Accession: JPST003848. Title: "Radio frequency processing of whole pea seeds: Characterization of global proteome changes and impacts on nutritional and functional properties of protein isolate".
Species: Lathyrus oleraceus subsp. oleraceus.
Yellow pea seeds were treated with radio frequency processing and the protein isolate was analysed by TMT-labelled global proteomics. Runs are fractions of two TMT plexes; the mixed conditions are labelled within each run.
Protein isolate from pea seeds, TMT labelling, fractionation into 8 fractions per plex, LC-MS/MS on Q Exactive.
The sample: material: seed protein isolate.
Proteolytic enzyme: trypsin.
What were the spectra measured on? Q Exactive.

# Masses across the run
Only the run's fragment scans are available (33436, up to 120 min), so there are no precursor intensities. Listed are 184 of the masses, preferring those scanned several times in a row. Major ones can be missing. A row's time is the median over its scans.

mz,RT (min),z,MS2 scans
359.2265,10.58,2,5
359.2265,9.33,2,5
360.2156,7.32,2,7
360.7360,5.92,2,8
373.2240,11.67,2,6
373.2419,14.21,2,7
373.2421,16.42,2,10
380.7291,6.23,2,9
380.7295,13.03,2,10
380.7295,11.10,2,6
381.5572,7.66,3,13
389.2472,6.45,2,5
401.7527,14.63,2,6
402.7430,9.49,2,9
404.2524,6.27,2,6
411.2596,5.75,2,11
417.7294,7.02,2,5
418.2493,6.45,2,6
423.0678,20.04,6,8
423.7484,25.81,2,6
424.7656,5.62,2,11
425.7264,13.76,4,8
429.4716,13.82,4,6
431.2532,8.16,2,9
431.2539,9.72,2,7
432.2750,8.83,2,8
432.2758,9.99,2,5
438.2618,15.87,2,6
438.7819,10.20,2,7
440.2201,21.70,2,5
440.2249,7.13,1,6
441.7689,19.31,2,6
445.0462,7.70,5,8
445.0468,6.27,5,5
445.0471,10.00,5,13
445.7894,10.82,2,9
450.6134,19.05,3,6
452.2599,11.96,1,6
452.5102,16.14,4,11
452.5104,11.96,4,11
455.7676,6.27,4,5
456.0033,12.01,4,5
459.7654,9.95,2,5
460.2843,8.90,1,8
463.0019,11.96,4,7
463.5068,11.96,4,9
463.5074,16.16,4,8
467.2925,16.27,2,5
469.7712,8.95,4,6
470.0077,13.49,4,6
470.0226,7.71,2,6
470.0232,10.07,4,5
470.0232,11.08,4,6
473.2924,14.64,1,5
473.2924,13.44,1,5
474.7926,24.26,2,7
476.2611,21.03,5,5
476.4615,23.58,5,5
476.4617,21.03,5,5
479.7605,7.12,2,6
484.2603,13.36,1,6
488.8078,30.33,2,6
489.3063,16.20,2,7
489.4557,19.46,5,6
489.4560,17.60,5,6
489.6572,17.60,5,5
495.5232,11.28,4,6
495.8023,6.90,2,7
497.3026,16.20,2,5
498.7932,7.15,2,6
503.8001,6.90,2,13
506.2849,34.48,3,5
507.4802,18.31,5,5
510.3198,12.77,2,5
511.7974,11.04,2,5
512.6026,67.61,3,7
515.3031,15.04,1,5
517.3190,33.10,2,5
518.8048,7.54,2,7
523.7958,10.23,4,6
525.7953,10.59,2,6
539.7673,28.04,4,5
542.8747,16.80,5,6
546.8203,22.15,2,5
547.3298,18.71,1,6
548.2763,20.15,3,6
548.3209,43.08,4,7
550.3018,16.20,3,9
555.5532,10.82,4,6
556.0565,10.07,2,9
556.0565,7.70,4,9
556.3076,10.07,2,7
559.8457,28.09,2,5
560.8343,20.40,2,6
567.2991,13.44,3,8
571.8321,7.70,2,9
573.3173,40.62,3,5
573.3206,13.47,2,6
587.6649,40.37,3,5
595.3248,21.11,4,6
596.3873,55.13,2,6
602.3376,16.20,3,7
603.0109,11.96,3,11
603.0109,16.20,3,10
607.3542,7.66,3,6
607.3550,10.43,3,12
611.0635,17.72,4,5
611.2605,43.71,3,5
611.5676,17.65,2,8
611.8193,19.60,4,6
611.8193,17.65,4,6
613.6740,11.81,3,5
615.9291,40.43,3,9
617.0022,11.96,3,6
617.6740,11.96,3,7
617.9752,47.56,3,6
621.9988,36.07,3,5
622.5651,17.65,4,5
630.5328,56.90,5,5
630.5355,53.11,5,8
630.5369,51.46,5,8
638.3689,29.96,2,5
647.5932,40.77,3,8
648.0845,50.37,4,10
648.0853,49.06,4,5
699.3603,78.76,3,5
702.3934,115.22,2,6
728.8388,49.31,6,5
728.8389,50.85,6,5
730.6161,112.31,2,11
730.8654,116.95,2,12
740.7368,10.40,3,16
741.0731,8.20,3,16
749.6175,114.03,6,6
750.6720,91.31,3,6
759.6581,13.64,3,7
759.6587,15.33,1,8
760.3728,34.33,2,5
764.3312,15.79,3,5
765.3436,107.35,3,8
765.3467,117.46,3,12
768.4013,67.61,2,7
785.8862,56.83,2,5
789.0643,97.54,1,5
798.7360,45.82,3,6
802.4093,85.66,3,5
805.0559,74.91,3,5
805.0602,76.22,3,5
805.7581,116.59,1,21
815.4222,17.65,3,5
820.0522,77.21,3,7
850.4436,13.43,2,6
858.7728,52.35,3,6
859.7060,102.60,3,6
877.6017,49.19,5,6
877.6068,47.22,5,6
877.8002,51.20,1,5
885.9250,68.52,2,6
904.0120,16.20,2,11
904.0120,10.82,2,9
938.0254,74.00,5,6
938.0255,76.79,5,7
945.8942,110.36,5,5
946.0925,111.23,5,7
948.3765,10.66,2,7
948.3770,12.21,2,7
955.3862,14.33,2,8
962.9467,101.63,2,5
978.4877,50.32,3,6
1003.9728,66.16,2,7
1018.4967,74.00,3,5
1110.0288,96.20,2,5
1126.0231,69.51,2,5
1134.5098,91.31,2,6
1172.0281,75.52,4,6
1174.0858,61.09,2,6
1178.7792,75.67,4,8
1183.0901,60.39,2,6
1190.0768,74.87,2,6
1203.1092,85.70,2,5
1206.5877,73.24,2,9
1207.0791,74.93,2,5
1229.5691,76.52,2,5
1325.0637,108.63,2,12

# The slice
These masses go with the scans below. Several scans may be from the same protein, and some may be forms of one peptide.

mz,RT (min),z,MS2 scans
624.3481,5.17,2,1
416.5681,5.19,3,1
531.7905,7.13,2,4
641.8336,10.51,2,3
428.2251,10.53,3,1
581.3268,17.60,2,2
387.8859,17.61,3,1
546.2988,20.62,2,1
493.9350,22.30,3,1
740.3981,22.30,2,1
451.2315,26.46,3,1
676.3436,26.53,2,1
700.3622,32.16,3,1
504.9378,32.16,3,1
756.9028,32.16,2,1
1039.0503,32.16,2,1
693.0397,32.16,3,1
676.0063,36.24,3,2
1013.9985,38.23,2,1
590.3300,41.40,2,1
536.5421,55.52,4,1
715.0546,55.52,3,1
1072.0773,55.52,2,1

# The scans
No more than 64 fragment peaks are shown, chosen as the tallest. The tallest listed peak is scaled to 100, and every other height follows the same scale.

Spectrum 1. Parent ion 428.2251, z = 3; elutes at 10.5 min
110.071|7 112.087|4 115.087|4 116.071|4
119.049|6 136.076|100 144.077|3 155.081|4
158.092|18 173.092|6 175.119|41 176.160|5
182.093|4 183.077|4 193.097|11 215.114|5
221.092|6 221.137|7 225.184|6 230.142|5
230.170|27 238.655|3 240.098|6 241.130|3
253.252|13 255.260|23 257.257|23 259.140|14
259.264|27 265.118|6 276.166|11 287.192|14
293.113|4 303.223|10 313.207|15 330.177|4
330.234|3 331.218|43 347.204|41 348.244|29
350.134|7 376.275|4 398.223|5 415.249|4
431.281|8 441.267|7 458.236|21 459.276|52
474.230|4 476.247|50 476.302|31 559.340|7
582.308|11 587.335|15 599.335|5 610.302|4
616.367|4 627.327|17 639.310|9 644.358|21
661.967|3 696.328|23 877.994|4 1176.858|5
Candidate sequences:
#1 [TMT6plex]-TQQGYEATR	0.99
Matched peaks: 112.087 imm. R-NH3 | 136.076 imm. Y | 155.081 internal AT-H2O | 158.092 y1-NH3 | 173.092 internal AT | 175.119 y1 | 193.097 internal GY-CO | 221.092 internal GY | 230.170 cleaved tag | 259.140 y2-NH3 | 265.118 internal YE-CO | 276.166 y2 | 293.113 internal YE | 303.223 a1 | 330.177 y3-NH3 | 331.218 b1 | 347.204 y3 | 350.134 internal GYE | 431.281 a2 | 441.267 b2-H2O | 458.236 y4-H2O | 459.276 b2 | 476.247 y4 | 559.340 a3 | 587.335 b3 | 627.327 b4-NH3 | 639.310 y5 | 644.358 b4 | 696.328 y6

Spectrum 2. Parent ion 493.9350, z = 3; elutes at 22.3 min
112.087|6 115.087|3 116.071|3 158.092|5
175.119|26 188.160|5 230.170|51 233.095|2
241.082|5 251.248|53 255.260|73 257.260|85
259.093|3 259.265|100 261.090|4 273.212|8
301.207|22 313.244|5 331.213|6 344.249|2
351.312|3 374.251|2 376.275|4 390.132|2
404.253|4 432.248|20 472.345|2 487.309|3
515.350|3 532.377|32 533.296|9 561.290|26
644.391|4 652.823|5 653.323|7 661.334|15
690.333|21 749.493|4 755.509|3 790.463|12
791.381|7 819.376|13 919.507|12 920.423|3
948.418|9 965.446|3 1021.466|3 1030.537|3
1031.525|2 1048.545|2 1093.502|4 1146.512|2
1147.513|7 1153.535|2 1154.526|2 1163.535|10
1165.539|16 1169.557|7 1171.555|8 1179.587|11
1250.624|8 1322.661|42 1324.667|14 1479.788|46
Candidate sequences:
#1 [TMT6plex]-AMEEEEK[TMT6plex]R	0.99
Matched peaks: 112.087 imm. R-NH3 | 158.092 y1-NH3 | 175.119 y1 | 230.170 cleaved tag | 273.212 a1 | 301.207 b1 | 331.213 y3 2+ | 390.132 internal MEE | 404.253 a2 | 432.248 b2 | 515.350 y2-NH3 | 532.377 y2 | 533.296 a3 | 561.290 b3 | 644.391 y3-NH3 | 690.333 b4 | 790.463 y4 | 791.381 a5 | 819.376 b5 | 919.507 y5 | 920.423 a6 | 948.418 b6 | 1030.537 y6-H2O | 1031.525 y6-NH3 | 1048.545 y6 | 1179.587 y7 | 1479.788 precursor

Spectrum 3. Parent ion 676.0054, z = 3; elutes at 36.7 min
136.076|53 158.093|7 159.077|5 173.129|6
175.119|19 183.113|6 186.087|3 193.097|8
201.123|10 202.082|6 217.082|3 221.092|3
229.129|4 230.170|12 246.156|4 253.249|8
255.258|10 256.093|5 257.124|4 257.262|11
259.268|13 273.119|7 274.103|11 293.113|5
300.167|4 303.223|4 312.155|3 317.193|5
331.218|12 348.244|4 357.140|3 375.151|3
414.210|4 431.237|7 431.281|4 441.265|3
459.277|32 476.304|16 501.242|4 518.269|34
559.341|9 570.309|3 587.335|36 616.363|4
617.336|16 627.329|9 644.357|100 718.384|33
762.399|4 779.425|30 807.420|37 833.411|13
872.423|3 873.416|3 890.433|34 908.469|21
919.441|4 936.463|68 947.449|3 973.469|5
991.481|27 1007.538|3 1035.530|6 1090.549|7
Candidate sequences:
#1 [TMT6plex]-TQQGYEVTGDTVSNAAR	0.99
Matched peaks: 136.076 imm. Y | 158.093 y1-NH3 | 159.077 internal TG | 173.129 internal VT-CO | 175.119 y1 | 183.113 internal VT-H2O | 186.087 internal QG | 193.097 internal GY-CO | 201.123 internal VT | 202.082 internal SN | 217.082 internal DT | 221.092 internal GY | 229.129 y2-NH3 | 230.170 cleaved tag | 246.156 y2 | 256.093 internal TGD-H2O | 257.124 internal QQ | 273.119 internal SNA | 274.103 internal TGD | 293.113 internal YE | 300.167 y3-NH3 | 303.223 a1 | 317.193 y3 | 331.218 b1 | 375.151 internal TGDT | 414.210 y4-NH3 | 431.237 y4 | 431.281 a2 | 441.265 b2-H2O | 459.277 b2 | 501.242 y5-NH3 | 518.269 y5 | 559.341 a3 | 570.309 b3-NH3 | 587.335 b3 | 616.363 a4 | 617.336 y6 | 627.329 b4-NH3 | 644.357 b4 | 718.384 y7 | 779.425 a5 | 807.420 b5 | 833.411 y8 | 872.423 y9-H2O | 890.433 y9 | 908.469 a6 | 919.441 b6-NH3 | 936.463 b6 | 973.469 y10-H2O | 991.481 y10 | 1007.538 a7 | 1035.530 b7 | 1090.549 y11

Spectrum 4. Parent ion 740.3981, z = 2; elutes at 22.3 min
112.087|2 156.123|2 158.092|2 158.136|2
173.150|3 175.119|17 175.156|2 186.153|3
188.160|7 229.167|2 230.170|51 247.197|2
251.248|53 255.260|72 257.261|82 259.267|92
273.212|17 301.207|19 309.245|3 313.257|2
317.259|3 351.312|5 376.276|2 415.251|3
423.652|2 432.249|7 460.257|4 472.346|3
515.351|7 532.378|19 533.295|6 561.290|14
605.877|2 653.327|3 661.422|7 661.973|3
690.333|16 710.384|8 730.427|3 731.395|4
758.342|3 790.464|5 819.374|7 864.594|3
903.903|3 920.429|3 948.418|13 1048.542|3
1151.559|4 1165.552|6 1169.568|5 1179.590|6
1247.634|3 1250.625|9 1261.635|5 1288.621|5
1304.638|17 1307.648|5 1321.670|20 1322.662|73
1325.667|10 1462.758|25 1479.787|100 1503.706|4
The same neutral mass as scan 2, in a different charge state and at about the same time. Shared peaks include scan 2's b4, b5, b6, y1, y2, y4, y6 and y7.
Candidate sequences:
#1 [TMT6plex]-AMEEEEK[TMT6plex]R	0.99
Matched peaks: 112.087 imm. R-NH3 | 158.092 y1-NH3 | 175.119 y1 | 230.170 cleaved tag | 273.212 a1 | 301.207 b1 | 432.249 b2 | 460.257 y5 2+ | 515.351 y2-NH3 | 532.378 y2 | 533.295 a3 | 561.290 b3 | 661.422 y3 | 690.333 b4 | 731.395 precursor-H2O 2+ | 790.464 y4 | 819.374 b5 | 920.429 a6 | 948.418 b6 | 1048.542 y6 | 1179.590 y7 | 1479.787 precursor

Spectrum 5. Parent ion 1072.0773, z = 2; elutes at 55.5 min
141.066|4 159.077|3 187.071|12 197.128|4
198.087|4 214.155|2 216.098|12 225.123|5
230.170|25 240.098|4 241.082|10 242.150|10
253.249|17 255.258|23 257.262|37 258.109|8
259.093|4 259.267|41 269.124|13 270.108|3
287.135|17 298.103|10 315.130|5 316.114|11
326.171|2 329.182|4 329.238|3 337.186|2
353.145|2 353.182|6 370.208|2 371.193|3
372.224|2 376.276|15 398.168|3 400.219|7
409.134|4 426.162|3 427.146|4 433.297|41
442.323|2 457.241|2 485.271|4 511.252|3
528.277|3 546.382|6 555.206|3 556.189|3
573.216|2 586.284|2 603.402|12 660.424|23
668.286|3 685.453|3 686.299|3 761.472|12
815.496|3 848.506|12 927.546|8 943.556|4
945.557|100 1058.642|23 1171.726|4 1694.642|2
Candidate sequences:
#1 ASQLQEGEEILPSTGGIGK[TMT6plex]	0.99
Matched peaks: 141.066 b2-H2O | 159.077 b2 | 187.071 internal EG | 198.087 internal SQ-H2O | 214.155 internal QL-CO | 216.098 internal SQ | 230.170 cleaved tag | 240.098 internal QE-H2O | 241.082 internal EE-H2O | 242.150 internal QL | 258.109 internal QE | 259.093 internal EE | 269.124 b3-H2O | 270.108 b3-NH3 | 287.135 b3 | 298.103 internal EGE-H2O | 315.130 internal QEG | 316.114 internal EGE | 329.182 internal SQL | 353.182 internal LQE-H2O | 370.208 internal QLQ | 371.193 internal LQE | 372.224 a4 | 376.276 y1 | 400.219 b4 | 433.297 y2 | 457.241 internal SQLQ | 511.252 b5-NH3 | 528.277 b5 | 546.382 y3 | 603.402 y4 | 660.424 y5 | 761.472 y6 | 848.506 y7 | 927.546 y8-H2O | 945.557 y8 | 1058.642 y9 | 1171.726 y10

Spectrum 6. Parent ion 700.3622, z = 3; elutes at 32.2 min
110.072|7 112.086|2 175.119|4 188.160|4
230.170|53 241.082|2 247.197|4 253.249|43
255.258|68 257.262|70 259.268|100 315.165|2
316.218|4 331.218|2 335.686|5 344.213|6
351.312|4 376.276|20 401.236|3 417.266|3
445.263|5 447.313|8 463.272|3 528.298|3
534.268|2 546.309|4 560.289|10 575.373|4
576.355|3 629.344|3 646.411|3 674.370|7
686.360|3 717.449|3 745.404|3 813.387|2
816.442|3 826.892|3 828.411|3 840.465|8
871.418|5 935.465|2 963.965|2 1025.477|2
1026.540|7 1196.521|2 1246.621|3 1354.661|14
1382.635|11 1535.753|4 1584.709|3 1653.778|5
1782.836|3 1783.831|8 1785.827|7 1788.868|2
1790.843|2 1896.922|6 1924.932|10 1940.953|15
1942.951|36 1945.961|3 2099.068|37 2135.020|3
Candidate sequences:
#1 [TMT6plex]-NTTQAAQETGEAAQAK[TMT6plex] with a sodium ion in place of a proton (+21.982 Da); the site is not settled	0.90
Matched peaks: 230.170 cleaved tag | 316.218 a1 | 344.213 b1 | 376.276 y1 | 417.266 a2 | 445.263 b2 | 447.313 y2 | 528.298 b3-H2O | 546.309 b3 | 575.373 y3 | 646.411 y4 | 674.370 b4 | 717.449 y5 | 745.404 b5 | 816.442 b6 | 1026.540 y8 | 1382.635 b11 | 1535.753 y13-H2O | 2099.068 precursor

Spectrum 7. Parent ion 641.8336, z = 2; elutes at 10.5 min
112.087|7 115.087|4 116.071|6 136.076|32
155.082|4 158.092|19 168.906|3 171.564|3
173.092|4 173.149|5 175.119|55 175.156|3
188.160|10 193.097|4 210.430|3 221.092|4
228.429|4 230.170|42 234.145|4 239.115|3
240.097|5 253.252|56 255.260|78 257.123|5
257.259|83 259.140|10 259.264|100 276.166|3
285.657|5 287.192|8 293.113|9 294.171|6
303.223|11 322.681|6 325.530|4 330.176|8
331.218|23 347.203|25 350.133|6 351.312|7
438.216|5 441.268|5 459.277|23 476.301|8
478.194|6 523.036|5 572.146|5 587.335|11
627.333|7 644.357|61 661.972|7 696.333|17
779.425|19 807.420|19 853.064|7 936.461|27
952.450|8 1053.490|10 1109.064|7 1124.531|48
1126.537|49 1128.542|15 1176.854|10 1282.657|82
The same neutral mass as scan 1, in a different charge state and at about the same time. Recurring here: that scan's b1, b2, b3, b4, y1, y2, y3 and y6.
Candidate sequences:
#1 [TMT6plex]-TQQGYEATR	0.99
Matched peaks: 112.087 imm. R-NH3 | 136.076 imm. Y | 158.092 y1-NH3 | 175.119 y1 | 230.170 cleaved tag | 259.140 y2-NH3 | 276.166 y2 | 303.223 a1 | 330.176 y3-NH3 | 331.218 b1 | 347.203 y3 | 350.133 internal GYE | 441.268 b2-H2O | 459.277 b2 | 478.194 internal QGYE | 587.335 b3 | 627.333 b4-NH3 | 644.357 b4 | 696.333 y6 | 779.425 a5 | 807.420 b5 | 936.461 b6 | 952.450 y8 | 1282.657 precursor

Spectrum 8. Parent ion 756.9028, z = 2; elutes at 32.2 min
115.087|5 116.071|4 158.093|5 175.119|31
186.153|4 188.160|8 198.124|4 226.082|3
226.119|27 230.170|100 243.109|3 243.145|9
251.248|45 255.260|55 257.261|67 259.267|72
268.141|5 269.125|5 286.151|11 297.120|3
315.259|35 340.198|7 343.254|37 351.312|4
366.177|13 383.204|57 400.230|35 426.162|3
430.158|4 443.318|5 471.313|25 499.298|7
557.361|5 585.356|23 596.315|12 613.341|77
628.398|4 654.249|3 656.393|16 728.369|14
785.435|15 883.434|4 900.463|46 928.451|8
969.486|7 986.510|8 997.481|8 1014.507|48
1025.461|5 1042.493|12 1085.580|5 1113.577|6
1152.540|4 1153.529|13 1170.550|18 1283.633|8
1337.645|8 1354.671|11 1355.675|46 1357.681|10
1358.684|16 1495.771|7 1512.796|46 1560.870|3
Candidate sequences:
#1 [TMT6plex]-IQNAEDNVPQR	0.99
Matched peaks: 158.093 y1-NH3 | 175.119 y1 | 198.124 internal PQ-CO | 226.119 internal PQ | 230.170 cleaved tag | 243.109 internal QN | 286.151 y2-NH3 | 315.259 a1 | 343.254 b1 | 383.204 y3-NH3 | 400.230 y3 | 430.158 internal NAED | 443.318 a2 | 471.313 b2 | 499.298 y4 | 557.361 a3 | 585.356 b3 | 596.315 y5-NH3 | 613.341 y5 | 628.398 a4 | 656.393 b4 | 728.369 y6 | 785.435 b5 | 883.434 b6-NH3 | 900.463 b6 | 928.451 y8 | 986.510 a7 | 997.481 b7-NH3 | 1014.507 b7 | 1025.461 y9-NH3 | 1042.493 y9 | 1085.580 a8 | 1113.577 b8 | 1152.540 y10-H2O | 1153.529 y10-NH3 | 1170.550 y10 | 1512.796 precursor

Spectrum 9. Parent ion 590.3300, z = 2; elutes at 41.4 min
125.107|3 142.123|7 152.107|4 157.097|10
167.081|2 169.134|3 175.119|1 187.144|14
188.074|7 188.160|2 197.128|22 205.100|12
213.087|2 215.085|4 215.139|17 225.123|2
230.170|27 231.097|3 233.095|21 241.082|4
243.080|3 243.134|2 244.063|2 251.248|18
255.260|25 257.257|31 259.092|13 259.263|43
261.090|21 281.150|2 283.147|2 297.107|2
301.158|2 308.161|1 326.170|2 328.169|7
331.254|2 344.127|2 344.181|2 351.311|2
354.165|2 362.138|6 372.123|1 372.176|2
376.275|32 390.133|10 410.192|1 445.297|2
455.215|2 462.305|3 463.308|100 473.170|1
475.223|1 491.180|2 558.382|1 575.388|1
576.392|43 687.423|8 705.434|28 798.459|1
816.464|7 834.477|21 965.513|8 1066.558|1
Candidate sequences:
#1 LTMEEISK[TMT6plex]	0.99
Matched peaks: 187.144 a2 | 197.128 b2-H2O | 205.100 internal TM-CO | 215.085 internal TM-H2O | 215.139 b2 | 225.123 internal EI-H2O | 230.170 cleaved tag | 231.097 internal EE-CO | 233.095 internal TM | 241.082 internal EE-H2O | 243.080 internal ME-H2O | 243.134 internal EI | 259.092 internal EE | 261.090 internal ME | 328.169 b3-H2O | 344.127 internal TME-H2O | 354.165 internal EEI-H2O | 362.138 internal TME | 372.123 internal MEE-H2O | 372.176 internal EEI | 376.275 y1 | 390.133 internal MEE | 445.297 y2-H2O | 463.308 y2 | 475.223 b4 | 491.180 internal TMEE | 558.382 y3-H2O | 576.392 y3 | 687.423 y4-H2O | 705.434 y4 | 816.464 y5-H2O | 834.477 y5 | 965.513 y6 | 1066.558 y7

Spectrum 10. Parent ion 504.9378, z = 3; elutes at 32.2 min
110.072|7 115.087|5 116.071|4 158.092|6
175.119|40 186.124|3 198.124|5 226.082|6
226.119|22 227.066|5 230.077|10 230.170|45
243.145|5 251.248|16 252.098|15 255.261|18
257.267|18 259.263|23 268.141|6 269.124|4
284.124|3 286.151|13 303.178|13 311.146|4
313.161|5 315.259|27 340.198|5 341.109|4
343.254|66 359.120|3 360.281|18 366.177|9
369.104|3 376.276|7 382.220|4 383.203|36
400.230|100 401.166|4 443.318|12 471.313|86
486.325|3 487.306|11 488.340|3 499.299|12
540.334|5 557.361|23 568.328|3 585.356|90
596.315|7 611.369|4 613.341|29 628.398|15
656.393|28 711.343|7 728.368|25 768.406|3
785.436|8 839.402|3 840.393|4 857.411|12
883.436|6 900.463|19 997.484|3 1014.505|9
The same neutral mass as scan 8, in a different charge state and at about the same time. Shared peaks include scan 8's b5, b6, b7, y1, y3, y4, y5 and y6.
Candidate sequences:
#1 [TMT6plex]-IQNAEDNVPQR	0.99
Matched peaks: 158.092 y1-NH3 | 175.119 y1 | 198.124 internal PQ-CO | 226.119 internal PQ | 230.077 internal DN | 230.170 cleaved tag | 286.151 y2-NH3 | 303.178 y2 | 315.259 a1 | 341.109 internal EDN-H2O | 343.254 b1 | 359.120 internal EDN | 382.220 y3-H2O | 383.203 y3-NH3 | 400.230 y3 | 443.318 a2 | 471.313 b2 | 499.299 y4 | 557.361 a3 | 568.328 b3-NH3 | 585.356 b3 | 596.315 y5-NH3 | 613.341 y5 | 628.398 a4 | 656.393 b4 | 711.343 y6-NH3 | 728.368 y6 | 768.406 b5-NH3 | 785.436 b5 | 839.402 y7-H2O | 857.411 y7 | 883.436 b6-NH3 | 900.463 b6 | 997.484 b7-NH3 | 1014.505 b7

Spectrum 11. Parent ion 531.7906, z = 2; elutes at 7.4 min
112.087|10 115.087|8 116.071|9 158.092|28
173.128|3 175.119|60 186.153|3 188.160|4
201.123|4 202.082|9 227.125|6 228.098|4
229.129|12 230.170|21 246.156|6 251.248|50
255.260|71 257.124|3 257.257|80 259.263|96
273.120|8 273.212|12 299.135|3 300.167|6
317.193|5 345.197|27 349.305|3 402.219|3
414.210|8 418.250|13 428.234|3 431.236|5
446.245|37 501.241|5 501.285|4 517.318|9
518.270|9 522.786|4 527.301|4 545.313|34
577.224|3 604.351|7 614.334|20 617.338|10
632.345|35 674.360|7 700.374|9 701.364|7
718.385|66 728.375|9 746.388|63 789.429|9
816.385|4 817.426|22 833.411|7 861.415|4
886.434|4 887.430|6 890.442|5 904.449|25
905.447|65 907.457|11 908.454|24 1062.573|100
Relative to scan 3, this peptide measures about 963.43 Da lighter. The peaks in common include that scan's y1, y2, y3, y4, y5, y6 and y7.
Candidate sequences:
#1 [TMT6plex]-DTVSNAAR	0.99
Matched peaks: 112.087 imm. R-NH3 | 158.092 y1-NH3 | 173.128 internal TV-CO | 175.119 y1 | 201.123 internal TV | 202.082 internal SN | 229.129 y2-NH3 | 230.170 cleaved tag | 246.156 y2 | 257.124 internal NAA | 273.120 internal SNA | 300.167 y3-NH3 | 317.193 y3 | 345.197 b1 | 414.210 y4-NH3 | 418.250 a2 | 428.234 b2-H2O | 431.236 y4 | 446.245 b2 | 501.241 y5-NH3 | 517.318 a3 | 518.270 y5 | 522.786 precursor-H2O 2+ | 527.301 b3-H2O | 545.313 b3 | 604.351 a4 | 614.334 b4-H2O | 617.338 y6 | 632.345 b4 | 700.374 y7-H2O | 701.364 y7-NH3 | 718.385 y7 | 728.375 b5-H2O | 746.388 b5 | 789.429 a6 | 817.426 b6 | 1062.573 precursor

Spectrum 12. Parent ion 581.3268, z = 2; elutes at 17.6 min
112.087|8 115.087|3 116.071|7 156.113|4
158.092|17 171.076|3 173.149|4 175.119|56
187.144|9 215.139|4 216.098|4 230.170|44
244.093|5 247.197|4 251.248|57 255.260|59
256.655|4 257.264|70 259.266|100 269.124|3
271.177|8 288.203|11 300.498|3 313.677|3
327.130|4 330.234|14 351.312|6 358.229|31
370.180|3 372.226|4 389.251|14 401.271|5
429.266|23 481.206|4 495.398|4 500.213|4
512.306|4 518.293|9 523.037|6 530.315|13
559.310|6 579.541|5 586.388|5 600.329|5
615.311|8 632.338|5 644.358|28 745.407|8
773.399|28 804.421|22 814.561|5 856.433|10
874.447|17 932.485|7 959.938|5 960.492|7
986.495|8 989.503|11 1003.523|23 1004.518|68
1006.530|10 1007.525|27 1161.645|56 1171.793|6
Candidate sequences:
#1 [TMT6plex]-QATNETLR	0.99
Matched peaks: 112.087 imm. R-NH3 | 158.092 y1-NH3 | 175.119 y1 | 230.170 cleaved tag | 271.177 y2-NH3 | 288.203 y2 | 330.234 a1 | 358.229 b1 | 372.226 y3-NH3 | 389.251 y3 | 401.271 a2 | 429.266 b2 | 512.306 b3-H2O | 518.293 y4 | 530.315 b3 | 615.311 y5-NH3 | 632.338 y5 | 644.358 b4 | 745.407 a5 | 773.399 b5 | 804.421 y7 | 856.433 b6-H2O | 874.447 b6 | 1161.645 precursor

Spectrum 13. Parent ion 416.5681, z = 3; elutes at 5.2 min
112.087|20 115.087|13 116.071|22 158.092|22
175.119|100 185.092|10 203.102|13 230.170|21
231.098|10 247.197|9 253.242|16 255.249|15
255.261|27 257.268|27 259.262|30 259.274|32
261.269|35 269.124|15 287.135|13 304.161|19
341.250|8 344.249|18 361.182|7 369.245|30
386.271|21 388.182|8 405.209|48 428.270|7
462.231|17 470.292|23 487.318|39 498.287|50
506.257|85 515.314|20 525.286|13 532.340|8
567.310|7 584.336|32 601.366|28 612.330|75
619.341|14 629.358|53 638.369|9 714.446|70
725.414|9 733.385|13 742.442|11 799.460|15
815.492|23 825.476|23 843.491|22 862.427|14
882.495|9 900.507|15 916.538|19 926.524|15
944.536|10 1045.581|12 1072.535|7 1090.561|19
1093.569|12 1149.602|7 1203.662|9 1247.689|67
Candidate sequences:
#1 [TMT6plex]-RENITTER	0.99
Matched peaks: 112.087 imm. R-NH3 | 158.092 y1-NH3 | 175.119 y1 | 185.092 internal TT-H2O | 203.102 internal TT | 230.170 cleaved tag | 231.098 internal TE | 287.135 y2-NH3 | 304.161 y2 | 386.271 b1 | 388.182 y3-NH3 | 405.209 y3 | 487.318 a2 | 498.287 b2-NH3 | 506.257 y4 | 515.314 b2 | 601.366 a3 | 612.330 b3-NH3 | 619.341 y5 | 629.358 b3 | 714.446 a4 | 725.414 b4-NH3 | 733.385 y6 | 742.442 b4 | 815.492 a5 | 825.476 b5-H2O | 843.491 b5 | 862.427 y7 | 916.538 a6 | 926.524 b6-H2O | 944.536 b6 | 1247.689 precursor

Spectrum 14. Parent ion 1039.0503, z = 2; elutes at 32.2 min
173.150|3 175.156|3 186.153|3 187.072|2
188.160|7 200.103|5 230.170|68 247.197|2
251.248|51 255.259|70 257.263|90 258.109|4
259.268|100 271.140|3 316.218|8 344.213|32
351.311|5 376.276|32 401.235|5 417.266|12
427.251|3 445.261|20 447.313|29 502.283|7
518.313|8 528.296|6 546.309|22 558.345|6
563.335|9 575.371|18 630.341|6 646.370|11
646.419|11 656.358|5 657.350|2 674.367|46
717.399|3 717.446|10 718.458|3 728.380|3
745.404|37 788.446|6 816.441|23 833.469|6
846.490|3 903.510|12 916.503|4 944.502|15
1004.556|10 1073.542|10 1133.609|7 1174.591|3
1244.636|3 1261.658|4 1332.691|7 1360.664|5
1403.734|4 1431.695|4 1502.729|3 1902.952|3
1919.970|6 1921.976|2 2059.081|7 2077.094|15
Against scan 6, this peptide measures about 21.98 Da lighter. Recurring here: that scan's b3, b4, b5, b6, y1, y2, y3 and y5. Moved by the same mass: that scan's b11 to 1360.664, y8 to 1004.556.
Candidate sequences:
#1 [TMT6plex]-NTTQAAQETGEAAQAK[TMT6plex]	0.99
Matched peaks: 187.072 internal GE | 200.103 internal QA | 230.170 cleaved tag | 258.109 internal QE | 271.140 internal QAA | 316.218 a1 | 344.213 b1 | 376.276 y1 | 417.266 a2 | 427.251 b2-H2O | 445.261 b2 | 447.313 y2 | 518.313 a3 | 528.296 b3-H2O | 546.309 b3 | 558.345 y3-NH3 | 575.371 y3 | 646.370 a4 | 656.358 b4-H2O | 674.367 b4 | 717.446 y5 | 728.380 b5-NH3 | 745.404 b5 | 788.446 a6 | 816.441 b6 | 846.490 y6 | 903.510 y7 | 916.503 a7 | 944.502 b7 | 1004.556 y8 | 1073.542 b8 | 1133.609 y9 | 1174.591 b9 | 1244.636 y10-NH3 | 1261.658 y10 | 1332.691 y11 | 1360.664 b11 | 1403.734 y12 | 1431.695 b12 | 1502.729 b13 | 2077.094 precursor

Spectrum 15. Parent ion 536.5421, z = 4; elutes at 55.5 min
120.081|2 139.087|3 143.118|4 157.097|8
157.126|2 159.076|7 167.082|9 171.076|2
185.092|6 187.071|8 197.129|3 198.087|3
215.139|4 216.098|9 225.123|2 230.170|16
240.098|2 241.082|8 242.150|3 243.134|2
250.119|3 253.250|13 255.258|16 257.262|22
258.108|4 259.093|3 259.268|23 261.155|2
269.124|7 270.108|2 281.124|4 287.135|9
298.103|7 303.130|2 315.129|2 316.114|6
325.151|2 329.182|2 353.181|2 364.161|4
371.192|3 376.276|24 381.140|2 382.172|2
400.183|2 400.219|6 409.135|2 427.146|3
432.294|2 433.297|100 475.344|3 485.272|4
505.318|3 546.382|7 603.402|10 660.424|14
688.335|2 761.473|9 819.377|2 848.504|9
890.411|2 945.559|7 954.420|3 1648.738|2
The same neutral mass as scan 5, at another charge and at about the same time. The peaks in common include scan 5's y1, y2, y3, y4, y5, y6, y7 and y8.
Candidate sequences:
#1 ASQLQEGEEILPSTGGIGK[TMT6plex]	0.99
Matched peaks: 157.097 internal PS-CO | 159.076 b2 | 167.082 internal PS-H2O | 185.092 internal PS | 187.071 internal EG | 198.087 internal SQ-H2O | 215.139 internal EI-CO | 216.098 internal SQ | 225.123 internal EI-H2O | 230.170 cleaved tag | 240.098 internal QE-H2O | 241.082 internal EE-H2O | 242.150 internal QL | 243.134 internal EI | 258.108 internal QE | 259.093 internal EE | 269.124 b3-H2O | 270.108 b3-NH3 | 287.135 b3 | 298.103 internal EGE-H2O | 303.130 internal STGG | 315.129 internal QEG | 316.114 internal EGE | 329.182 internal SQL | 353.181 internal LQE-H2O | 371.192 internal LQE | 376.276 y1 | 400.183 internal PSTGG | 400.219 b4 | 433.297 y2 | 546.382 y3 | 603.402 y4 | 660.424 y5 | 761.473 y6 | 848.504 y7 | 945.559 y8 | 954.420 b9-H2O

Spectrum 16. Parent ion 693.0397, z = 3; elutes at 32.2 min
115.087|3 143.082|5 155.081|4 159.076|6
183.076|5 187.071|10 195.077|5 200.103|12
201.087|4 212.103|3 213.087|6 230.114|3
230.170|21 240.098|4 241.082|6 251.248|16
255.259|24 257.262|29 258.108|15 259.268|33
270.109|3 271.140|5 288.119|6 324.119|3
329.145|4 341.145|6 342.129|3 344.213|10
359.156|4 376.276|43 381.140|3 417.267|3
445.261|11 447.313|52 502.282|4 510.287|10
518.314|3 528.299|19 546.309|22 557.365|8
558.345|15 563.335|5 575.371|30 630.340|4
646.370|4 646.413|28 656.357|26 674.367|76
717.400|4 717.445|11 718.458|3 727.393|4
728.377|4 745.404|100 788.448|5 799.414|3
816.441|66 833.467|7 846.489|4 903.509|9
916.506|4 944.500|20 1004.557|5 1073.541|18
Same neutral mass as scan 14, in a different charge state and at about the same time. Recurring here: scan 14's b8, y1, y2, y3, y5, y6, y7 and y8.
Candidate sequences:
#1 [TMT6plex]-NTTQAAQETGEAAQAK[TMT6plex]	0.99
Matched peaks: 115.087 internal AA-CO | 143.082 internal AA | 159.076 internal TG | 183.076 internal EA-H2O | 187.071 internal GE | 200.103 internal QA | 201.087 internal EA | 212.103 internal TQ-H2O | 230.114 internal TQ | 230.170 cleaved tag | 240.098 internal QE-H2O | 258.108 internal QE | 270.109 internal ETG-H2O | 271.140 internal QAA | 288.119 internal ETG | 329.145 internal AQE | 341.145 internal QET-H2O | 344.213 b1 | 359.156 internal QET | 376.276 y1 | 417.267 a2 | 445.261 b2 | 447.313 y2 | 518.314 a3 | 528.299 b3-H2O | 546.309 b3 | 558.345 y3-NH3 | 575.371 y3 | 646.370 a4 | 646.413 y4 | 656.357 b4-H2O | 674.367 b4 | 717.445 y5 | 727.393 b5-H2O | 728.377 b5-NH3 | 745.404 b5 | 788.448 a6 | 799.414 b6-NH3 | 816.441 b6 | 846.489 y6 | 903.509 y7 | 916.506 a7 | 944.500 b7 | 1004.557 y8 | 1073.541 b8

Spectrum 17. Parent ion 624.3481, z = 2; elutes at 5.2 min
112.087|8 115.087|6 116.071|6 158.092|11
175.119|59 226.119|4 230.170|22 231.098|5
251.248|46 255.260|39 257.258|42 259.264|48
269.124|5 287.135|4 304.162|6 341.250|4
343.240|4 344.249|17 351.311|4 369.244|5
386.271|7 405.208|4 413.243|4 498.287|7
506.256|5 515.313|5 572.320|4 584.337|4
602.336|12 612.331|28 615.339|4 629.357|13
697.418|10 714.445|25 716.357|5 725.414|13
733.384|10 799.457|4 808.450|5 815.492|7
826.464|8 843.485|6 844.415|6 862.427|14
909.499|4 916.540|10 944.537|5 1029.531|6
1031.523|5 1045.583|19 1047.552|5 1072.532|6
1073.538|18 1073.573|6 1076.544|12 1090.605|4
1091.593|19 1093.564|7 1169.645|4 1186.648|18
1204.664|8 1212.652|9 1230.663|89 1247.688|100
Same neutral mass as scan 13, at another charge and at about the same time. The peaks in common include that scan's b5, b6, y1, y2, y3, y4, y6 and y7.
Candidate sequences:
#1 [TMT6plex]-RENITTER	0.99
Matched peaks: 112.087 imm. R-NH3 | 158.092 y1-NH3 | 175.119 y1 | 230.170 cleaved tag | 287.135 y2-NH3 | 304.162 y2 | 386.271 b1 | 405.208 y3 | 413.243 b5-H2O 2+ | 498.287 b2-NH3 | 506.256 y4 | 515.313 b2 | 612.331 b3-NH3 | 615.339 precursor-H2O 2+ | 629.357 b3 | 716.357 y6-NH3 | 725.414 b4-NH3 | 733.384 y6 | 815.492 a5 | 826.464 b5-NH3 | 843.485 b5 | 844.415 y7-H2O | 862.427 y7 | 916.540 a6 | 944.537 b6 | 1045.583 a7 | 1073.573 b7 | 1247.688 precursor

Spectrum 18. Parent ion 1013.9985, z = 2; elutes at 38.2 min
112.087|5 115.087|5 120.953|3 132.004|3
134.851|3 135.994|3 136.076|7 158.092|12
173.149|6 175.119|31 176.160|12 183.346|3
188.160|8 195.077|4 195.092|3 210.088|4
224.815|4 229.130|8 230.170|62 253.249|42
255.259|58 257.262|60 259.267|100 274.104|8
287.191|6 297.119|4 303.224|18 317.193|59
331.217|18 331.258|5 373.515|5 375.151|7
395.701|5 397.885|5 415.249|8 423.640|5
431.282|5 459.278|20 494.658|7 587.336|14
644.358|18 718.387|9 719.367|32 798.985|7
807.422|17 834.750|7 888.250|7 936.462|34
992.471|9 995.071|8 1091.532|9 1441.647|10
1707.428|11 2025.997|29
Relative to scan 3, this peptide measures about 0.99 Da heavier. Shared peaks include that scan's b1, b2, b3, b4, b5, b6, y1 and y3. Moved by the same mass: scan 3's y7 to 719.367, y10 to 992.471, y11 to 1091.532.
Candidate sequences:
#1 [TMT6plex]-TQQGYEVTGDTVSN[Deamidated]AAR	0.99
Matched peaks: 112.087 imm. R-NH3 | 136.076 imm. Y | 158.092 y1-NH3 | 175.119 y1 | 229.130 y2-NH3 | 230.170 cleaved tag | 274.104 internal TGD | 303.224 a1 | 317.193 y3 | 331.217 b1 | 375.151 internal TGDT | 431.282 a2 | 459.278 b2 | 587.336 b3 | 644.358 b4 | 719.367 y7 | 807.422 b5 | 936.462 b6 | 992.471 y10 | 1091.532 y11

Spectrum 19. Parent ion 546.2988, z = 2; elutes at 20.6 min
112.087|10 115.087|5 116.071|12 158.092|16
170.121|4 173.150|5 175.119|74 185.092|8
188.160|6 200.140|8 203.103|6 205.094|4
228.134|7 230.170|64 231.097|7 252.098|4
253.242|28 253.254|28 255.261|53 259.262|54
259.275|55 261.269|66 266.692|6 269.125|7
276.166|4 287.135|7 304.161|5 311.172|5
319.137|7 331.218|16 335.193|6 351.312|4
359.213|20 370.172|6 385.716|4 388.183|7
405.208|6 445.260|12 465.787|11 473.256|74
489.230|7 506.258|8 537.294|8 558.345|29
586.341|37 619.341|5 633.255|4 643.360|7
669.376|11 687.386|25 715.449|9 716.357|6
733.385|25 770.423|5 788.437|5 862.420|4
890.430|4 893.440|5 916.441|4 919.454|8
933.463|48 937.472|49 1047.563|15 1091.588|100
Relative to scan 17, the neutral mass is about 156.10 Da lighter. The peaks in common include that scan's y1, y2, y3, y4 and y6. Shifted by that mass: scan 17's b2 to 359.213 (b1 here), b3 to 473.256 (b2 here), b5 to 687.386 (b4 here), b6 to 788.437 (b5 here).
Candidate sequences:
#1 [TMT6plex]-ENITTER	0.99
Matched peaks: 112.087 imm. R-NH3 | 158.092 y1-NH3 | 175.119 y1 | 230.170 cleaved tag | 287.135 y2-NH3 | 304.161 y2 | 331.218 a1 | 359.213 b1 | 388.183 y3-NH3 | 405.208 y3 | 445.260 a2 | 473.256 b2 | 489.230 y4-NH3 | 506.258 y4 | 537.294 precursor-H2O 2+ | 558.345 a3 | 586.341 b3 | 619.341 y5 | 669.376 b4-H2O | 687.386 b4 | 716.357 y6-NH3 | 733.385 y6 | 770.423 b5-H2O | 788.437 b5 | 1091.588 precursor

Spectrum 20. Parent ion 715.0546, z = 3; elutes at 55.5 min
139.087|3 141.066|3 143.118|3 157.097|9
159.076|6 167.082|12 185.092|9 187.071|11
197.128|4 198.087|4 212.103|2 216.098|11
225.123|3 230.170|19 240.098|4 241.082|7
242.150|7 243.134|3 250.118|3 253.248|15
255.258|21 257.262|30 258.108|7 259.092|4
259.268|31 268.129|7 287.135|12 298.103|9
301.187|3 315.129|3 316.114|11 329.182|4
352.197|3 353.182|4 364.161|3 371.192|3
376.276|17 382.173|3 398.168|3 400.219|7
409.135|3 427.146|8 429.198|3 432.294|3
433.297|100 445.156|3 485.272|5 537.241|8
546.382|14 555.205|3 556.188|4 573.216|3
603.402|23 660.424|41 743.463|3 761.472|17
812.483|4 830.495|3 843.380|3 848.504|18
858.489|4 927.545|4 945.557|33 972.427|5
Same neutral mass as scan 5, in a different charge state and at about the same time. Shared peaks include scan 5's y1, y2, y3, y4, y5, y6, y7 and y8.
Candidate sequences:
#1 ASQLQEGEEILPSTGGIGK[TMT6plex]	0.99
Matched peaks: 141.066 b2-H2O | 157.097 internal PS-CO | 159.076 b2 | 167.082 internal PS-H2O | 185.092 internal PS | 187.071 internal EG | 198.087 internal SQ-H2O | 216.098 internal SQ | 225.123 internal EI-H2O | 230.170 cleaved tag | 240.098 internal QE-H2O | 241.082 internal EE-H2O | 242.150 internal QL | 243.134 internal EI | 258.108 internal QE | 259.092 internal EE | 287.135 b3 | 298.103 internal EGE-H2O | 315.129 internal QEG | 316.114 internal EGE | 329.182 internal SQL | 353.182 internal LQE-H2O | 371.192 internal LQE | 376.276 y1 | 400.219 b4 | 429.198 internal GEEI | 433.297 y2 | 445.156 internal EGEE | 546.382 y3 | 603.402 y4 | 660.424 y5 | 743.463 y6-H2O | 761.472 y6 | 830.495 y7-H2O | 843.380 b8 | 848.504 y7 | 927.545 y8-H2O | 945.557 y8 | 972.427 b9

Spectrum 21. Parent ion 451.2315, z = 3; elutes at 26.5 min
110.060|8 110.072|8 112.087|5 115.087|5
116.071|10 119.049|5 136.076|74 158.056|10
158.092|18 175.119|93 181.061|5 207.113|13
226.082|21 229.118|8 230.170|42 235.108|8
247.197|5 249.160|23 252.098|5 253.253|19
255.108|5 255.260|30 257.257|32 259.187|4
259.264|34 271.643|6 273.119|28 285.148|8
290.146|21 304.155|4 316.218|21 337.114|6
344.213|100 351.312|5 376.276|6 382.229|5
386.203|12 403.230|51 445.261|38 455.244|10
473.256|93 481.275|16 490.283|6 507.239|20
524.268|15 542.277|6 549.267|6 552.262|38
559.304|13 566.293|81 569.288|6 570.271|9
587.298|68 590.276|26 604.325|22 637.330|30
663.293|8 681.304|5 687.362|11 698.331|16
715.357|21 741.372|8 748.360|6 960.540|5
Candidate sequences:
#1 [TMT6plex]-NENQAYLDR	0.99
Matched peaks: 112.087 imm. R-NH3 | 136.076 imm. Y | 158.092 y1-NH3 | 175.119 y1 | 207.113 internal AY-CO | 229.118 internal LD | 230.170 cleaved tag | 235.108 internal AY | 273.119 y2-NH3 | 290.146 y2 | 316.218 a1 | 344.213 b1 | 386.203 y3-NH3 | 403.230 y3 | 445.261 a2 | 455.244 b2-H2O | 473.256 b2 | 549.267 y4-NH3 | 559.304 a3 | 566.293 y4 | 569.288 b3-H2O | 570.271 b3-NH3 | 587.298 b3 | 637.330 y5 | 687.362 a4 | 698.331 b4-NH3 | 715.357 b4 | 748.360 y6-NH3

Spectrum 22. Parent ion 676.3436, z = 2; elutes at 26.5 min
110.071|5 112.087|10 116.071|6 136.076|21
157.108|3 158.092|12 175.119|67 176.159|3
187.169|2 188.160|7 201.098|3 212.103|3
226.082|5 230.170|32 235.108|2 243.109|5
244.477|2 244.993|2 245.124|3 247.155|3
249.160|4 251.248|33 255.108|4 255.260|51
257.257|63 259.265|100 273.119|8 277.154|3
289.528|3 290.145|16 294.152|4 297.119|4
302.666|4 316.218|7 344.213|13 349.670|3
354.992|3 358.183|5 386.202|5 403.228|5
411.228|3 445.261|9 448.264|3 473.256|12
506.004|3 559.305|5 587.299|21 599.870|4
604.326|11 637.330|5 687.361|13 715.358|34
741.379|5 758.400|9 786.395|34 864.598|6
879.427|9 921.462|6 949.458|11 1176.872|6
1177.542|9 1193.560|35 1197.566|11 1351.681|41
The same neutral mass as scan 21, at another charge and at about the same time. Recurring here: scan 21's b1, b2, b3, b4, y1, y2, y3 and y5.
Candidate sequences:
#1 [TMT6plex]-NENQAYLDR	0.99
Matched peaks: 112.087 imm. R-NH3 | 136.076 imm. Y | 157.108 y1-H2O | 158.092 y1-NH3 | 175.119 y1 | 230.170 cleaved tag | 273.119 y2-NH3 | 290.145 y2 | 316.218 a1 | 344.213 b1 | 386.202 y3-NH3 | 403.228 y3 | 445.261 a2 | 473.256 b2 | 559.305 a3 | 587.299 b3 | 637.330 y5 | 687.361 a4 | 715.358 b4 | 758.400 a5 | 786.395 b5 | 879.427 y7 | 921.462 a6 | 949.458 b6 | 1351.681 precursor

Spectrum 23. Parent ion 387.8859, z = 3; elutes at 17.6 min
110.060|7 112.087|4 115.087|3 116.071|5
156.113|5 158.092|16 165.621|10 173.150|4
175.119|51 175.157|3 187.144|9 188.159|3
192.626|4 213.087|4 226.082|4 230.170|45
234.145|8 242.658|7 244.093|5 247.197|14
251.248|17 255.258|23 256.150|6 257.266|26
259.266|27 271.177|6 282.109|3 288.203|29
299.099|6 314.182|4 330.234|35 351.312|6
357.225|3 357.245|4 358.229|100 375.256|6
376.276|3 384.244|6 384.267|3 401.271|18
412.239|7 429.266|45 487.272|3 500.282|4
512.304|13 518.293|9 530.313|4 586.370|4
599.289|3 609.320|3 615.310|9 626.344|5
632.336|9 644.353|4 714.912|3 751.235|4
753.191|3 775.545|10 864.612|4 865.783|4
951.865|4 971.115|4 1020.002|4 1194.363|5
The same neutral mass as scan 12, at another charge and at about the same time. Shared peaks include that scan's b1, b2, b3, b4, y1, y2, y4 and y5.
Candidate sequences:
#1 [TMT6plex]-QATNETLR	0.99
Matched peaks: 112.087 imm. R-NH3 | 158.092 y1-NH3 | 175.119 y1 | 226.082 internal NE-H2O | 230.170 cleaved tag | 244.093 internal NE | 271.177 y2-NH3 | 288.203 y2 | 330.234 a1 | 358.229 b1 | 401.271 a2 | 412.239 b2-NH3 | 429.266 b2 | 500.282 y4-H2O | 512.304 b3-H2O | 518.293 y4 | 530.313 b3 | 615.310 y5-NH3 | 626.344 b4-H2O | 632.336 y5 | 644.353 b4

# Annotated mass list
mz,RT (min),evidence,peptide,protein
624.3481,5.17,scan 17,[TMT6plex]-RENITTER,SBP65
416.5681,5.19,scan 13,[TMT6plex]-RENITTER,SBP65
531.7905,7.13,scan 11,[TMT6plex]-DTVSNAAR,SBP65
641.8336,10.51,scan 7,[TMT6plex]-TQQGYEATR,SBP65
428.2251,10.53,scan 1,[TMT6plex]-TQQGYEATR,SBP65
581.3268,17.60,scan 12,[TMT6plex]-QATNETLR,SBP65
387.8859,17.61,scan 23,[TMT6plex]-QATNETLR,SBP65
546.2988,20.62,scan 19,[TMT6plex]-ENITTER,SBP65
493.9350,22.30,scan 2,[TMT6plex]-AMEEEEK[TMT6plex]R,SBP65
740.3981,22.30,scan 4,[TMT6plex]-AMEEEEK[TMT6plex]R,SBP65
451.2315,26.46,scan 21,[TMT6plex]-NENQAYLDR,SBP65
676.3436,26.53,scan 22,[TMT6plex]-NENQAYLDR,SBP65
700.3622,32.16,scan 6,"[TMT6plex]-NTTQAAQETGEAAQAK[TMT6plex], carrying a sodium ion in place of a proton (+21.982 Da) at an undetermined site",a variant or close relative of SBP65
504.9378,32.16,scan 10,[TMT6plex]-IQNAEDNVPQR,a variant or close relative of SBP65
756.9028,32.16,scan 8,[TMT6plex]-IQNAEDNVPQR,a variant or close relative of SBP65
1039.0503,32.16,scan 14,[TMT6plex]-NTTQAAQETGEAAQAK[TMT6plex],a variant or close relative of SBP65
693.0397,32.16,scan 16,[TMT6plex]-NTTQAAQETGEAAQAK[TMT6plex],a variant or close relative of SBP65
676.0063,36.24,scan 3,[TMT6plex]-TQQGYEVTGDTVSNAAR,a variant or close relative of SBP65
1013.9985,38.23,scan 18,[TMT6plex]-TQQGYEVTGDTVSN[Deamidated]AAR,a variant or close relative of SBP65
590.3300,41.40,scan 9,LTMEEISK[TMT6plex],SBP65
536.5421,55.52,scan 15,ASQLQEGEEILPSTGGIGK[TMT6plex],SBP65
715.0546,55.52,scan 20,ASQLQEGEEILPSTGGIGK[TMT6plex],SBP65
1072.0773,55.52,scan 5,ASQLQEGEEILPSTGGIGK[TMT6plex],SBP65

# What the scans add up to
- Scans 1, 2, 3, 4, 5, 6, 7, 8, 9, 10, 11, 12, 13, 14, 15, 16, 17, 18, 19, 20, 21, 22 and 23: 12 peptides of Seed biotin-containing protein SBP65 (SBP65, Q41060) or of its close relatives.